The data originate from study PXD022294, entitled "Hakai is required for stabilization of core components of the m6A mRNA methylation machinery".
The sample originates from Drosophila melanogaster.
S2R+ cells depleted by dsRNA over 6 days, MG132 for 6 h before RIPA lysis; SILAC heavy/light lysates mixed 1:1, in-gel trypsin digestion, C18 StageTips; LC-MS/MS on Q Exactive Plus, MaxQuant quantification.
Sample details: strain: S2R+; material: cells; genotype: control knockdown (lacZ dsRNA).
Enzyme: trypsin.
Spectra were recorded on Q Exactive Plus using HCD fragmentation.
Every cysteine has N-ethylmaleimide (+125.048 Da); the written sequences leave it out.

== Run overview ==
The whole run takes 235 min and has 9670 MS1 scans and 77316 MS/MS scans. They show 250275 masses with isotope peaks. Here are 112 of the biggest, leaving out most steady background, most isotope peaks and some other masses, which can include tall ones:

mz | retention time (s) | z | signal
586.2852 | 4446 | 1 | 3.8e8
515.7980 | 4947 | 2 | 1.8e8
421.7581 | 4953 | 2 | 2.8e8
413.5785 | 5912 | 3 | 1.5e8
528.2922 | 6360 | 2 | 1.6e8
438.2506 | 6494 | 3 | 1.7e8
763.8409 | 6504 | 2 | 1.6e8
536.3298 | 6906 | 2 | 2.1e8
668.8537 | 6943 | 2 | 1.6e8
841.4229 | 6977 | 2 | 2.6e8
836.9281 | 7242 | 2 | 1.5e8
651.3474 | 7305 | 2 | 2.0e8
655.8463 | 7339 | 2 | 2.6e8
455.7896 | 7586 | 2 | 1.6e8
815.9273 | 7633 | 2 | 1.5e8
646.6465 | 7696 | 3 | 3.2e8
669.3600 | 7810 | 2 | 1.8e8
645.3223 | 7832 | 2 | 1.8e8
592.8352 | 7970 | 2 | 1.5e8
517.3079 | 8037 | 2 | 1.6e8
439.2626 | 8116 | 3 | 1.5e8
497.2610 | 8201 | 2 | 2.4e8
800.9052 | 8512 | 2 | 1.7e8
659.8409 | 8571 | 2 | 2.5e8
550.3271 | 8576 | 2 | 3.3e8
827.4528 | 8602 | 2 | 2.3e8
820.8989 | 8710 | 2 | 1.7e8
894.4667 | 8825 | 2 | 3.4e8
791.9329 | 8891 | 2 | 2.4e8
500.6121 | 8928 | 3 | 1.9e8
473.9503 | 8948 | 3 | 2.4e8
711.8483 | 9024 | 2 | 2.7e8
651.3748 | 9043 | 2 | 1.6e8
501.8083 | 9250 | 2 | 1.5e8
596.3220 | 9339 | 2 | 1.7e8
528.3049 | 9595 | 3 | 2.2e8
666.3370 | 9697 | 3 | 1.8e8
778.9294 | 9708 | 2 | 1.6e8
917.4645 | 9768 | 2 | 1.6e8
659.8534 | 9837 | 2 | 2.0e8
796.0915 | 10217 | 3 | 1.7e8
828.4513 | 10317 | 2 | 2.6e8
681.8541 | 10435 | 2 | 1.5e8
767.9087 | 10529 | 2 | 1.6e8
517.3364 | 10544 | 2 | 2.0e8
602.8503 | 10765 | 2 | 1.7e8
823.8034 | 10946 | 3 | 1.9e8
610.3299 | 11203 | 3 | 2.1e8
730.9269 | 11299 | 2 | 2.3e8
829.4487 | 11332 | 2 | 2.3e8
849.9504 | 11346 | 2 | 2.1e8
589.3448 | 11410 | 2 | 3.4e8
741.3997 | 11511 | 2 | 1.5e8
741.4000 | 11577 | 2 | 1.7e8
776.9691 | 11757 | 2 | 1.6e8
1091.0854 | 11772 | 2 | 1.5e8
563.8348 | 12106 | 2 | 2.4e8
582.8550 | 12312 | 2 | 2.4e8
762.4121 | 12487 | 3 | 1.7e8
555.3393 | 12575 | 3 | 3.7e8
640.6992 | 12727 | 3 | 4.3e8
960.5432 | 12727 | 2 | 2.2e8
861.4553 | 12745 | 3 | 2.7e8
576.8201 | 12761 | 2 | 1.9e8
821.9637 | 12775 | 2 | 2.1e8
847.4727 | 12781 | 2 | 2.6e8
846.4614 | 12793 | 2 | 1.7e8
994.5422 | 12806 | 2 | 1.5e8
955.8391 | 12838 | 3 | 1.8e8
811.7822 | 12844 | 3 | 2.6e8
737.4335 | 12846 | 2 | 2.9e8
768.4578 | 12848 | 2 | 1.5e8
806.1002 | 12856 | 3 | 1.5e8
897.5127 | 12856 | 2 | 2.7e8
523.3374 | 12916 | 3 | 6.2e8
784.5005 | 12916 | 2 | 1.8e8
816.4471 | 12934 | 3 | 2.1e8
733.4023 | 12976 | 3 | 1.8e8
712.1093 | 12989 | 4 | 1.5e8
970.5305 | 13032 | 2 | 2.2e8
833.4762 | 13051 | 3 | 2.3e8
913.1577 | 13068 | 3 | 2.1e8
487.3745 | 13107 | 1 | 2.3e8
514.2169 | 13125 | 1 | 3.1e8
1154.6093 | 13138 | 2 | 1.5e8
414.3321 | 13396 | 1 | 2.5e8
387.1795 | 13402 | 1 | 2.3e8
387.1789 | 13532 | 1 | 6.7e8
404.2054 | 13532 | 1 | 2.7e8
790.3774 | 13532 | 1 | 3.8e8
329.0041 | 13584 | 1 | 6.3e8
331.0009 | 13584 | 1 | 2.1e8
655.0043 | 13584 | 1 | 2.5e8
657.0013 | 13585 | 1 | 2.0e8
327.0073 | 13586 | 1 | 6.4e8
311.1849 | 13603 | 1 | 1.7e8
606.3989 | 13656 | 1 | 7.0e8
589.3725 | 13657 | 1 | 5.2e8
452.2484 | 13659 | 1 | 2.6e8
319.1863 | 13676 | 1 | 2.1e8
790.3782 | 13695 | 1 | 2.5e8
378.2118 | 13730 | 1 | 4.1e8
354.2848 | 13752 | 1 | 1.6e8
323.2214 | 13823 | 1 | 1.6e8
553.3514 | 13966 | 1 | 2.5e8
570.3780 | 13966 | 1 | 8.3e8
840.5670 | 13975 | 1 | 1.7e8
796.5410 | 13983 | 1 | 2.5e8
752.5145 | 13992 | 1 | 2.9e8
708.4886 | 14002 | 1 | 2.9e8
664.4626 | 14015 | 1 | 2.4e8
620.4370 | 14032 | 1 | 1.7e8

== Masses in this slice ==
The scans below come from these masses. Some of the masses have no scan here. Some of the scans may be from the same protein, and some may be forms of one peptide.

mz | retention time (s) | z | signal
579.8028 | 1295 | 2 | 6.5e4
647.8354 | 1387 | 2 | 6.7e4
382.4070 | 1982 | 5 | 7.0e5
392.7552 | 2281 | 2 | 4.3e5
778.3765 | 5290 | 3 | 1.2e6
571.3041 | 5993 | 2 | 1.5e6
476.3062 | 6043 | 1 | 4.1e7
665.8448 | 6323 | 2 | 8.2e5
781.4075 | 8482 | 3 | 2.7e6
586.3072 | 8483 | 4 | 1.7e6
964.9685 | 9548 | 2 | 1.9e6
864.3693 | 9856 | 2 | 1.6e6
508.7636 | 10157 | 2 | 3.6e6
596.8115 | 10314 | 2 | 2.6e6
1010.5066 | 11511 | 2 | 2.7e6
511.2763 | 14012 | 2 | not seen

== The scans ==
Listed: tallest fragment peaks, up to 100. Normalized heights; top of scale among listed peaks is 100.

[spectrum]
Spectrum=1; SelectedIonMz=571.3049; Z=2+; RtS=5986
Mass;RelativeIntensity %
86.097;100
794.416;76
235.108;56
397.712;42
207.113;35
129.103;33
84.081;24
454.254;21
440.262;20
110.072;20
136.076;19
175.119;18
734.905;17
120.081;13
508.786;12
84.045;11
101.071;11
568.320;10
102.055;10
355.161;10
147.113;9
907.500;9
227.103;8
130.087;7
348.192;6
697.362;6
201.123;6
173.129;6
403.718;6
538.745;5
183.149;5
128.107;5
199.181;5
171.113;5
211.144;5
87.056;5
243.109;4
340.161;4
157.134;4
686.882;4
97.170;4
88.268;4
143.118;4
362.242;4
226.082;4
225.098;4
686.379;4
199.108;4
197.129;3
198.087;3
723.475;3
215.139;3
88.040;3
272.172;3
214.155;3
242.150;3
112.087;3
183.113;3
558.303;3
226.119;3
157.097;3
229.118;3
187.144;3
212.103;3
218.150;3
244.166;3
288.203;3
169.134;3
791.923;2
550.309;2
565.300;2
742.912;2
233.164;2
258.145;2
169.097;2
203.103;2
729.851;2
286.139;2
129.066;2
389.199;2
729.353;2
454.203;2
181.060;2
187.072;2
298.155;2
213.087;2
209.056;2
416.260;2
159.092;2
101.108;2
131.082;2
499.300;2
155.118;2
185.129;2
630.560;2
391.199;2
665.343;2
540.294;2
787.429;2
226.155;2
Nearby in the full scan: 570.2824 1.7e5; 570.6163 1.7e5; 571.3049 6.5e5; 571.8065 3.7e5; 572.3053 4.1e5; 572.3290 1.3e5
Fragment assignments:
175.119,y1
272.172,y2
440.262,y4
568.320,y5
697.362,y6
794.416,y7
397.712,y7(2+)
907.500,y8
454.254,y8(2+)
235.108,b2
348.192,b3
389.199,y7-17(2+)
207.113,a2
169.097,PA internal
183.149,LP-28 internal
199.108,PE-28 internal
211.144,LP internal
226.119,QP internal
227.103,PE internal
355.161,PEQ internal
84.045,immonium E-18
86.097,immonium L/I
101.071,immonium Q
102.055,immonium E
112.087,immonium R-17
120.081,immonium F
Top hit: SFLPEQPAPR
Confidence in the match: very high, 99%
Protein: SD27713p (Q5U1E3)

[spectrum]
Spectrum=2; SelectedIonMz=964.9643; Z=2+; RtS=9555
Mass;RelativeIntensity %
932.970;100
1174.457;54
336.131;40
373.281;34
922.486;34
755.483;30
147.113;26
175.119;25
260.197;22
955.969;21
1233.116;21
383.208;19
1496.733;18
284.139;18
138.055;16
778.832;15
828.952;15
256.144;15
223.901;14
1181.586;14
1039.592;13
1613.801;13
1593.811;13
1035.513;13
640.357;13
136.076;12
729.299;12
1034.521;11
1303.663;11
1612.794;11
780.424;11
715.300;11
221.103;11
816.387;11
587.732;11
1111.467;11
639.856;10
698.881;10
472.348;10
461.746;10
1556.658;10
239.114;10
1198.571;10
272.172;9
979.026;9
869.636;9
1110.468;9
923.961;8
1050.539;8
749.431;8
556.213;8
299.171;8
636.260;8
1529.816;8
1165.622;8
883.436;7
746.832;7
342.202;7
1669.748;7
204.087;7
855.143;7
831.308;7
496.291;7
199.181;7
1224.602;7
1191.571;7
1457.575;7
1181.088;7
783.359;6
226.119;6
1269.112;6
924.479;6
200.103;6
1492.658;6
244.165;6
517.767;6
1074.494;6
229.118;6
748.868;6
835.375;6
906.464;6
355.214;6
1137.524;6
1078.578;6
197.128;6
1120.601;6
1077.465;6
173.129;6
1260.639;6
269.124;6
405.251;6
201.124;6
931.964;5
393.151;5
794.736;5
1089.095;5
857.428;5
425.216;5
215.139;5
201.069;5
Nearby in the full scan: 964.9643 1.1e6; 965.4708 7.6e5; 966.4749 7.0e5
Fragment assignments: no ion series assigned
Top hit: unknown

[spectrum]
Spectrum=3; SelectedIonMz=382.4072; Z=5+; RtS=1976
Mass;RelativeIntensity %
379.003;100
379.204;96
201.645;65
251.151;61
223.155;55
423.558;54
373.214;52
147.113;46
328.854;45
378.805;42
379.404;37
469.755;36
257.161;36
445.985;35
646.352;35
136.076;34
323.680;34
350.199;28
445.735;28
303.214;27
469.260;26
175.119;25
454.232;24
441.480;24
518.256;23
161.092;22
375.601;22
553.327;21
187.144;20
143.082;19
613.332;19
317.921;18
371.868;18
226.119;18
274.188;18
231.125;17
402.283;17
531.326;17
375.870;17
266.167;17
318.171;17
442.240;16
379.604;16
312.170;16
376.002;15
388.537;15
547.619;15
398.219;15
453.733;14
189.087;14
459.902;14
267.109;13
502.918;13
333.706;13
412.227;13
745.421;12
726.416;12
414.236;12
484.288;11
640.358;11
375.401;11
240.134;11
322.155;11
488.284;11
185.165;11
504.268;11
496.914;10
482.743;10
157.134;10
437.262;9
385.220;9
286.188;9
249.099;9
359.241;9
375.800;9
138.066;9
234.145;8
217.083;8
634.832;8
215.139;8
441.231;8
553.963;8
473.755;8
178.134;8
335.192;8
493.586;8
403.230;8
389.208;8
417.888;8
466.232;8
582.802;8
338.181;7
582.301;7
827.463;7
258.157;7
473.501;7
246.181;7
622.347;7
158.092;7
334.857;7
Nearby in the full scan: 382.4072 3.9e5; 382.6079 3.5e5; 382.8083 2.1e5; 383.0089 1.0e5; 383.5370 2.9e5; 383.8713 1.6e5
Fragment assignments: no ion series assigned
Top hit: unassigned

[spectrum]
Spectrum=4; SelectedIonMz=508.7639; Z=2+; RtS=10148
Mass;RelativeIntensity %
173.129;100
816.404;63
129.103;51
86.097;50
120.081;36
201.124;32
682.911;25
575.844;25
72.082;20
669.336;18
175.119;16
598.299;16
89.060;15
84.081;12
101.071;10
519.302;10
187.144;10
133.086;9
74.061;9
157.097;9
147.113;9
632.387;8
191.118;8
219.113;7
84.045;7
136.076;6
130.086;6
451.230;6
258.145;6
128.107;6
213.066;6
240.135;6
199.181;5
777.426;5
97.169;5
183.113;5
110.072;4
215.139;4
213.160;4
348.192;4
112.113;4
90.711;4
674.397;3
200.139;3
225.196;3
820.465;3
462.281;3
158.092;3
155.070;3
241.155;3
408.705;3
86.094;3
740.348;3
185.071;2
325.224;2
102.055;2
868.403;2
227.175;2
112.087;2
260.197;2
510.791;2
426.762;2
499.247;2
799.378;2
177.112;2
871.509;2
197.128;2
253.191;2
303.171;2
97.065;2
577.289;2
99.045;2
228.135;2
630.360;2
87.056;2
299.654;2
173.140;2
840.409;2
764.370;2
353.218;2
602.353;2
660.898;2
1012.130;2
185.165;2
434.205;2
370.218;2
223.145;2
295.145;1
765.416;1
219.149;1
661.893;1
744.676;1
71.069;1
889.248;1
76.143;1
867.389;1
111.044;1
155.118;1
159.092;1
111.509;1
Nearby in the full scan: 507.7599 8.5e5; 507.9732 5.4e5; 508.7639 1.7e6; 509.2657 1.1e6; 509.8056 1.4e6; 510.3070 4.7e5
Fragment assignments:
175.119,y1
451.230,y3
598.299,y4
299.654,y4(2+)
669.336,y5
816.404,y6
408.705,y6(2+)
201.124,b2
348.192,b3
158.092,y1-17
434.205,y3-17
799.378,y6-17
183.113,b2-18
74.061,a1
173.129,a2
191.118,FA-28 internal
219.113,FA internal
295.145,FF internal
72.082,immonium V
84.045,immonium E-18
102.055,immonium E
112.087,immonium R-17
120.081,immonium F
Top hit: TVFAFFER
Confidence in the match: very high, 99%
Protein: Post-GPI attachment to proteins factor 3 (PGAP3, Q7K0P4)

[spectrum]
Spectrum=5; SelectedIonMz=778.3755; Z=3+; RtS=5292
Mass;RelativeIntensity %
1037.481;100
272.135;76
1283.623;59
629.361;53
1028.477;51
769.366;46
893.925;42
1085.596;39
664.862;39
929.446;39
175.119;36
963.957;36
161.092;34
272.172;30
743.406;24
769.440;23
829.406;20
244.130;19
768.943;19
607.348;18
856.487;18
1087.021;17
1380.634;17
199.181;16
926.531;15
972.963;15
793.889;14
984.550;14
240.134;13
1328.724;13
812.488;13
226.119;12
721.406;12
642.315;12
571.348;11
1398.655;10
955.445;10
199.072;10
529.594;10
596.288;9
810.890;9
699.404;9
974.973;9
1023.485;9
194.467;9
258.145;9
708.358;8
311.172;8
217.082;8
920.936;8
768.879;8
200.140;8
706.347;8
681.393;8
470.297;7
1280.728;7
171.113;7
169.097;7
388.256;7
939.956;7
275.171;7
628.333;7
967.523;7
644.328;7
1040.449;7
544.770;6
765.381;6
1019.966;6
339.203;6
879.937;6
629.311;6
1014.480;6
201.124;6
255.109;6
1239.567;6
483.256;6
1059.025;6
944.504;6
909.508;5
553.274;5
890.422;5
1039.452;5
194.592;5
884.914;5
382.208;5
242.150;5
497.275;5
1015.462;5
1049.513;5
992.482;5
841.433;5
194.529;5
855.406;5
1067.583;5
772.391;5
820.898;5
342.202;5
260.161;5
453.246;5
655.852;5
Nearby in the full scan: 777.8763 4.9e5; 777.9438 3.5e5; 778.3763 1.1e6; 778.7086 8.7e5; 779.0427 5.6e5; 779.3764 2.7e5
Fragment assignments:
161.092,y2
260.161,y3
200.140,b2
628.333,b6
944.504,b9
644.328,b12(2+)
708.358,b13(2+)
765.381,b14(2+)
793.889,b15(2+)
829.406,b16(2+)
893.925,b17(2+)
929.446,b18(2+)
972.963,b19(2+)
1037.481,b20(2+)
1087.021,b21(2+)
242.150,y3-18
1028.477,y11-18
820.898,b16-17(2+)
884.914,b17-18(2+)
920.936,b18-17(2+)
963.957,b19-18(2+)
Top hit: AKLDEASTKDEVQNGAEASEVAA
Confidence in the match: very high, 99%
Protein: Anon1A4 (Df31, O16043)
Probably mixed in: RDPHLACVAYER/2 at m/z 777.88, with y1 175.119, b2 272.135, y8 1049.513, y10 1283.623, b11 1380.634, y11 1398.655

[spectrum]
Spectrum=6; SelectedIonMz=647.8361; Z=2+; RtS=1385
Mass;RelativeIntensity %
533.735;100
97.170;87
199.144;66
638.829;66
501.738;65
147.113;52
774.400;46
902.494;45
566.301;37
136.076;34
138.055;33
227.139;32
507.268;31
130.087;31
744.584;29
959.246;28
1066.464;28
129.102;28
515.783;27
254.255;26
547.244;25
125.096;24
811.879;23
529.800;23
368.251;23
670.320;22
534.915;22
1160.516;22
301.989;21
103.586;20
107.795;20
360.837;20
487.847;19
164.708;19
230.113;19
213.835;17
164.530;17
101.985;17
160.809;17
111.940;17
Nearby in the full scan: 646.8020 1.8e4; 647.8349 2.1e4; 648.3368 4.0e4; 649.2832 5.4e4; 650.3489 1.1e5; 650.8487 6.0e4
Fragment assignments: no ion series assigned
Top hit: none found

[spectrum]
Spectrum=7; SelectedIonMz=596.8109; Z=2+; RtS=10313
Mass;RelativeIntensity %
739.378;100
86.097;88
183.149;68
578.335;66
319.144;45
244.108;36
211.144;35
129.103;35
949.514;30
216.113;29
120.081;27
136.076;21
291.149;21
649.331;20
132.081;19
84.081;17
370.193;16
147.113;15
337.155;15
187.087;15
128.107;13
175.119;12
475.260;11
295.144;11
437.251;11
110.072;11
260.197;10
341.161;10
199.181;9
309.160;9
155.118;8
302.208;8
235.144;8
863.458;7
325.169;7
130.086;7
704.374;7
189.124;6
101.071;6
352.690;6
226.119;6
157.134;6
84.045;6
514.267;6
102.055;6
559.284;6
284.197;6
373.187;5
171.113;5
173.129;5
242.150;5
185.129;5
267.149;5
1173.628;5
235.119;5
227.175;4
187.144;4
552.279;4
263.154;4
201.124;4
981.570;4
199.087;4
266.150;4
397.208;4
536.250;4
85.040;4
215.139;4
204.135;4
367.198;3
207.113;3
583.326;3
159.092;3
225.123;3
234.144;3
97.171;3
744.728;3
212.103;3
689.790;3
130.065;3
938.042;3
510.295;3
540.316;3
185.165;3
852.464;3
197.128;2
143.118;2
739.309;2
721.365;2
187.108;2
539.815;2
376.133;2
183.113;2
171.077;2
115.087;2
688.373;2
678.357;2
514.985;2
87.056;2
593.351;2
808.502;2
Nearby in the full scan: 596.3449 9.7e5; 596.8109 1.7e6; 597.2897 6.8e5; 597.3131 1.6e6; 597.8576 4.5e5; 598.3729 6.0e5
Fragment assignments:
147.113,y1
204.135,y2
367.198,y3
514.267,y4
739.378,y6
370.193,y6(2+)
852.464,y7
949.514,y8
475.260,y8(2+)
244.108,b2
341.161,b3
129.103,y1-18
130.086,y1-17
187.108,y2-17
216.113,a2
373.187,PQF internal
536.250,PQFY internal
583.326,PIPQF internal
84.045,immonium Q-17
84.081,immonium K-17
86.097,immonium L/I
101.071,immonium Q
120.081,immonium F
136.076,immonium Y
159.092,immonium W
Top hit: GWPIPQFYGK
Confidence in the match: very high, 99%
Protein: Post-GPI attachment to proteins factor 3 (PGAP3, Q7K0P4)

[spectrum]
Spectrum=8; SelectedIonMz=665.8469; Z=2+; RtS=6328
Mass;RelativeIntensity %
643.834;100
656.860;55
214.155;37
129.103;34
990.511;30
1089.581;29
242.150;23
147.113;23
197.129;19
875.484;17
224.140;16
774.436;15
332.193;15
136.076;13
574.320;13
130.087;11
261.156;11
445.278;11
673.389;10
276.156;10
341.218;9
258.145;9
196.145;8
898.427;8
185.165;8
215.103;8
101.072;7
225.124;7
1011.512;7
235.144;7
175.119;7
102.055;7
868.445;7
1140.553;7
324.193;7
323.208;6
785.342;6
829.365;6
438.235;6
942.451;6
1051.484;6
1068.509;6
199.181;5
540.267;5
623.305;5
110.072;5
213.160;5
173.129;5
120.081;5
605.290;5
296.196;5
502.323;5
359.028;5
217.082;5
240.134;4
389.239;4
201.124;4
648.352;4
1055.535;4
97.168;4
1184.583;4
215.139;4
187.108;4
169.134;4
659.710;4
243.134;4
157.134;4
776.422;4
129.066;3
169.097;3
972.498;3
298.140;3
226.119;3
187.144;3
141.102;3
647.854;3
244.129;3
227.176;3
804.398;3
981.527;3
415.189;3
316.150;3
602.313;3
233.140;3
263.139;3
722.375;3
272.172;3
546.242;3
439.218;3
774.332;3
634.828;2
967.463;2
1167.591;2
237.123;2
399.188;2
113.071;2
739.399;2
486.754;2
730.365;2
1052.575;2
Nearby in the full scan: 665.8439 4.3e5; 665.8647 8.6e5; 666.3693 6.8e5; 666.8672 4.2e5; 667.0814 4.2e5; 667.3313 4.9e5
Fragment assignments: no ion series assigned
Top hit: unknown

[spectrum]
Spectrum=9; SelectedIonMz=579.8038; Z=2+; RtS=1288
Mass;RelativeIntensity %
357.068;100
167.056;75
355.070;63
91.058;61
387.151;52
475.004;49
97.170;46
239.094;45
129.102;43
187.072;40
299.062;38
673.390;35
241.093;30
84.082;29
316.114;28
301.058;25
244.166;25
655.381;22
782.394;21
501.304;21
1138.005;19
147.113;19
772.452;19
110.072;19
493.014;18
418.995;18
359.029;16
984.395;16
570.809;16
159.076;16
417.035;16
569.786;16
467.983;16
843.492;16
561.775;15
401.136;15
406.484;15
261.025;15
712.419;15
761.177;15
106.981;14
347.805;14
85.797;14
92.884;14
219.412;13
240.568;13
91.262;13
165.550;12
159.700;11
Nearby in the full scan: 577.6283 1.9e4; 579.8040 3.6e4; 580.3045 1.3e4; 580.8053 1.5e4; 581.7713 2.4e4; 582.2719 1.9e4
Fragment assignments:
147.113,y1
501.304,y4
673.390,y6
772.452,y7
843.492,y8
187.072,b2
316.114,b3
387.151,b4
129.102,y1-18
655.381,y6-18
159.076,a2
84.082,immonium K-17
Top hit: ADEAVATPEKK
Confidence in the match: very high, 99%
Protein: Anon1A4 (Df31, O16043)

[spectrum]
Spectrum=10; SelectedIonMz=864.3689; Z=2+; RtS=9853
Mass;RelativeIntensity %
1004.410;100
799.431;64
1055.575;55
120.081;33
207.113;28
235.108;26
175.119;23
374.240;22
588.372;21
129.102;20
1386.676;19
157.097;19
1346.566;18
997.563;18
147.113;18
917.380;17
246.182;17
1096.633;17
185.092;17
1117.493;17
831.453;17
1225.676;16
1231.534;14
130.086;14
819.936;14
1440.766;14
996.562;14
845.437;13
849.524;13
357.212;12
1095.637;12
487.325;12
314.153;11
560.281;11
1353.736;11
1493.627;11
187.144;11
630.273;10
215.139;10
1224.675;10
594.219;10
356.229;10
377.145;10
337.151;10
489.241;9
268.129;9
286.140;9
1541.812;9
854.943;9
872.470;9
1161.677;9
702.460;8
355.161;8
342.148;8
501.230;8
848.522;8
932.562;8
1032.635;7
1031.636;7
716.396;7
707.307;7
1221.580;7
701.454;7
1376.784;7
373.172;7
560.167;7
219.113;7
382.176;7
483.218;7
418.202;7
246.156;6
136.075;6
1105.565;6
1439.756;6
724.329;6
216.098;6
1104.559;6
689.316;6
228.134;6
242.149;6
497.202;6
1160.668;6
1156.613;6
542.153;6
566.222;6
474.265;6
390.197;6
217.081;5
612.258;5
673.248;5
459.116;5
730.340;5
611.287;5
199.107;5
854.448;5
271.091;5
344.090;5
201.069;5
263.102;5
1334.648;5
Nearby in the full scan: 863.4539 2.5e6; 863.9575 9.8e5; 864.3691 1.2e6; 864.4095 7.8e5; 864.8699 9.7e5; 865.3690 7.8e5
Fragment assignments:
175.119,y1
418.202,y3
489.241,y4
560.281,y5
689.316,y6
917.380,y7
1004.410,y8
1117.493,y9
1231.534,y10
1346.566,y11
1493.627,y12
235.108,b2
382.176,b3
497.202,b4
724.329,b6
594.219,b5-17
707.307,b6-17
207.113,a2
377.145,FDN internal
120.081,immonium F
Top hit: SFFDNISCEAAQDR
Confidence in the match: very high, 99%
Protein: Trailer hitch, isoform H (tral, M9PF20)

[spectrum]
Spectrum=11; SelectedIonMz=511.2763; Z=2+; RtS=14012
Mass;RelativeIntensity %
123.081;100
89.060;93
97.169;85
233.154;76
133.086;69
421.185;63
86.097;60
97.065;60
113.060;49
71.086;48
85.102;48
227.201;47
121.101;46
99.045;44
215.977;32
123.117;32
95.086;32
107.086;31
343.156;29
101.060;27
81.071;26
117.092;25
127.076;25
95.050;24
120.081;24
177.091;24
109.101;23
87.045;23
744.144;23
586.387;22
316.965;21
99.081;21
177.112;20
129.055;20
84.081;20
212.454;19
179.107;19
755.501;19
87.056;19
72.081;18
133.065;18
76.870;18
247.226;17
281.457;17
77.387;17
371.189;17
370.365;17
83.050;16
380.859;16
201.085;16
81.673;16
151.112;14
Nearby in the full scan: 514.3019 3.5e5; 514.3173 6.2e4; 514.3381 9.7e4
Fragment assignments: no ion series assigned
Top hit: unassigned

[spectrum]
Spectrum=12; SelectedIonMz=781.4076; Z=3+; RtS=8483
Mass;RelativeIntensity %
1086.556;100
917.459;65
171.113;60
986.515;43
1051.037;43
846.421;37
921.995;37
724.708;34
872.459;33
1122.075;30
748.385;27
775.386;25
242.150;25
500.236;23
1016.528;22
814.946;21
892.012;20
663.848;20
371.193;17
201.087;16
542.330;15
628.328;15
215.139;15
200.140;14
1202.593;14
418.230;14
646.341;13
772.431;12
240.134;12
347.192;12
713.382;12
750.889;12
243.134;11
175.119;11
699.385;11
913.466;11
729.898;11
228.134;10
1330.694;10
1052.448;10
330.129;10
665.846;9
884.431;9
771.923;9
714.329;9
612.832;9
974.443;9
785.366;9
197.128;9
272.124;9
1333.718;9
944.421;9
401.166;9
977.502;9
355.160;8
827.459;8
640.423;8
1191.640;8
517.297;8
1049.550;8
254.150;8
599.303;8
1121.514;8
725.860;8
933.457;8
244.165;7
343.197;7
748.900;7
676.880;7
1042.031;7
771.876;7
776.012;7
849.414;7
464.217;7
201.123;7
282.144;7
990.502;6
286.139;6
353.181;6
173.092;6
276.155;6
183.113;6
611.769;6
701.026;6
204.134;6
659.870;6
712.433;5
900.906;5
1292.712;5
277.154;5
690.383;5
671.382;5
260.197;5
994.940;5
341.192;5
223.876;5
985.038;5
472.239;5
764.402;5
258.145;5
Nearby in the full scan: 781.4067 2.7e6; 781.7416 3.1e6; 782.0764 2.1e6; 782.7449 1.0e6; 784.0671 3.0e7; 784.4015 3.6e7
Fragment assignments:
276.155,y2
347.192,y3
418.230,y4
517.297,y5
646.341,y6
775.386,y7
846.421,y8
917.459,y9
1016.528,y10
1202.593,y12
1330.694,y13
665.846,y13(2+)
729.898,y14(2+)
814.946,y16(2+)
872.459,y17(2+)
921.995,y18(2+)
986.515,y19(2+)
1051.037,y20(2+)
701.026,y20(3+)
1086.556,y21(2+)
724.708,y21(3+)
1122.075,y22(2+)
748.385,y22(3+)
171.113,b2
242.150,b3
371.193,b4
500.236,b5
599.303,b6
714.329,b7
785.366,b8
884.431,b9
628.328,b12(2+)
663.848,b13(2+)
713.382,b14(2+)
748.900,b15(2+)
913.466,b18(2+)
258.145,y2-18
977.502,y19-18(2+)
1042.031,y20-18(2+)
353.181,b4-18
343.197,a4
472.239,a5
173.092,AE-28 internal
201.087,AE internal
272.124,AAE internal
286.139,VDA internal
330.129,AEE internal
401.166,AAEE internal
Top hit: VAAEEVDAVKKDAVAAEEVAAEK
Confidence in the match: very high, 99%
Protein: Anon1A4 (Df31, O16043)

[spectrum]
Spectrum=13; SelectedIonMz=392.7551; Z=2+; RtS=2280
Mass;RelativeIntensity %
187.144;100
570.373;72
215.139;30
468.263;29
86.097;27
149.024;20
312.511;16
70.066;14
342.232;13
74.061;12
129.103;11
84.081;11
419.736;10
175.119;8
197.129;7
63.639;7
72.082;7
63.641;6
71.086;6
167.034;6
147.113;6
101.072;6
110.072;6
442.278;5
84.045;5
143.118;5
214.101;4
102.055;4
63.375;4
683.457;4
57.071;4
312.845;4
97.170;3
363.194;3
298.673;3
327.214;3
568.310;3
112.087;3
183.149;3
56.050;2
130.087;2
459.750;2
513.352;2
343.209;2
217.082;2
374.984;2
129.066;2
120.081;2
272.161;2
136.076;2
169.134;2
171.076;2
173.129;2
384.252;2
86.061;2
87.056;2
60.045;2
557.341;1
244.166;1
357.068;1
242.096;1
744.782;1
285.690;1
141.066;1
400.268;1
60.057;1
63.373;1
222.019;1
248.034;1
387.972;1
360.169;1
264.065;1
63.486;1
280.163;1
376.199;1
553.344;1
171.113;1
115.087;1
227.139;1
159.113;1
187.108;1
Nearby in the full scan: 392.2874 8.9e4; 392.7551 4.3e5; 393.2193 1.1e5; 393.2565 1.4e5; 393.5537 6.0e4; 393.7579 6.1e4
Fragment assignments:
147.113,y1
244.166,y2
400.268,y3
513.352,y4
570.373,y5
285.690,y5(2+)
683.457,y6
342.232,y6(2+)
215.139,b2
272.161,b3
129.103,y1-18
130.087,y1-17
227.139,y2-17
553.344,y5-17
197.129,b2-18
74.061,a1
187.144,a2
143.118,LG-28 internal
171.113,LG internal
327.214,GLR internal
70.066,immonium P
84.081,immonium K-17
86.097,immonium L/I
112.087,immonium R-17
Top hit: TLGLRPK
Confidence in the match: very high, 99%
Protein: AT09463p (Khkl1, Q8T3Q7)

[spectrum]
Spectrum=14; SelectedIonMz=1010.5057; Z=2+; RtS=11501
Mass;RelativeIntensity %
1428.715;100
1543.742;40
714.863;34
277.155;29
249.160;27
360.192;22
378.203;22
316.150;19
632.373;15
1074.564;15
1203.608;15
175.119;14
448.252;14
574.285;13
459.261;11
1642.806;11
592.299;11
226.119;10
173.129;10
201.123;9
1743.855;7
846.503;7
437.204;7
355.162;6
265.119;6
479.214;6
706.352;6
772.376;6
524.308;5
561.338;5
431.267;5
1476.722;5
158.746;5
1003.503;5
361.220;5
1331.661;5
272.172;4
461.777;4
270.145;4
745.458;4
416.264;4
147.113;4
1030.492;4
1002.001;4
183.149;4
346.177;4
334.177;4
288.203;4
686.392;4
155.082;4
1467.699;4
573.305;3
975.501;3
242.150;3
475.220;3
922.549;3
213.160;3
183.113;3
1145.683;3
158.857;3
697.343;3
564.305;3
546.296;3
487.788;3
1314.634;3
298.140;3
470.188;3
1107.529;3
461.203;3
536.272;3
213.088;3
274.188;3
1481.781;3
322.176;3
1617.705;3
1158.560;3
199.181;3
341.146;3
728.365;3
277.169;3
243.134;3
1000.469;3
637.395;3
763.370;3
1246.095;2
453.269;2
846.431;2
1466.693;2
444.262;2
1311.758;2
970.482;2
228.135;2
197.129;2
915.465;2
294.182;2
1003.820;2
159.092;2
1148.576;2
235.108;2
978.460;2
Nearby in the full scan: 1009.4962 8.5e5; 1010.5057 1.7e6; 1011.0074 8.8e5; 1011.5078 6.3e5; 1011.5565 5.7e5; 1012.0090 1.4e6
Fragment assignments:
175.119,y1
274.188,y2
361.220,y3
448.252,y4
561.338,y5
632.373,y6
745.458,y7
846.503,y8
1074.564,y9
1203.608,y10
1331.661,y11
1428.715,y12
714.863,y12(2+)
1543.742,y13
772.376,y13(2+)
1642.806,y14
1743.855,y15
277.155,b2
378.203,b3
592.299,b5
1314.634,y11-17
706.352,y12-17(2+)
763.370,y13-18(2+)
360.192,b3-18
459.261,b4-18
574.285,b5-18
249.160,a2
564.305,a5
1002.001,precursor-17(2+)
173.129,TV-28 internal
183.113,TV-18 internal
201.123,TV internal
213.088,DP internal
226.119,PQ internal
265.119,YT internal
298.140,TVD-18 internal
316.150,TVD internal
341.146,DPQ internal
355.162,PQE internal
470.188,DPQE internal
479.214,YTVD internal
Top hit: LYTVDPQECTIALSSVR
Confidence in the match: very high, 99%
Protein: Trailer hitch, isoform H (tral, M9PF20)

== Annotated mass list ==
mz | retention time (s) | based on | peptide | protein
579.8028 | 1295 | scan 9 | ADEAVATPEKK | Df31
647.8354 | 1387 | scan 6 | unknown | -
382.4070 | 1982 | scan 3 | unknown | -
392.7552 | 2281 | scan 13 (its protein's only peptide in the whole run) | TLGLRPK | Khkl1 (rests on one peptide)
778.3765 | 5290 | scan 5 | AKLDEASTKDEVQNGAEASEVAA | Df31
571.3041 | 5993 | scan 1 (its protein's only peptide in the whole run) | SFLPEQPAPR | SD27713p (Q5U1E3) (rests on one peptide)
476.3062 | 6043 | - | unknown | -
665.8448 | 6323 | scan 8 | unknown | -
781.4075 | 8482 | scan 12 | VAAEEVDAVKKDAVAAEEVAAEK | Df31
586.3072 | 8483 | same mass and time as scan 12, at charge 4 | VAAEEVDAVKKDAVAAEEVAAEK | Df31
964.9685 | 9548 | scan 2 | unknown | -
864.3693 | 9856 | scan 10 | SFFDNISCEAAQDR | tral
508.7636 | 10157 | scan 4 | TVFAFFER | PGAP3
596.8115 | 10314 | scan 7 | GWPIPQFYGK | PGAP3
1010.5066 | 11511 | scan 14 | LYTVDPQECTIALSSVR | tral
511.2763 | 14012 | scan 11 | unknown | -

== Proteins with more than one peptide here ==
- Scans 4 and 7: 2 peptides of Post-GPI attachment to proteins factor 3 (PGAP3, Q7K0P4). These scans cover residues 83-100 of its 326 residues.
- Scans 5, 9 and 12: 3 peptides of Anon1A4 (Df31, O16043). These scans cover residues 17-39 and 150-183 of its 183 residues.
- Scans 10 and 14: 2 peptides of Trailer hitch, isoform H (tral, M9PF20). These scans cover residues 26-42 and 501-514 of its 657 residues.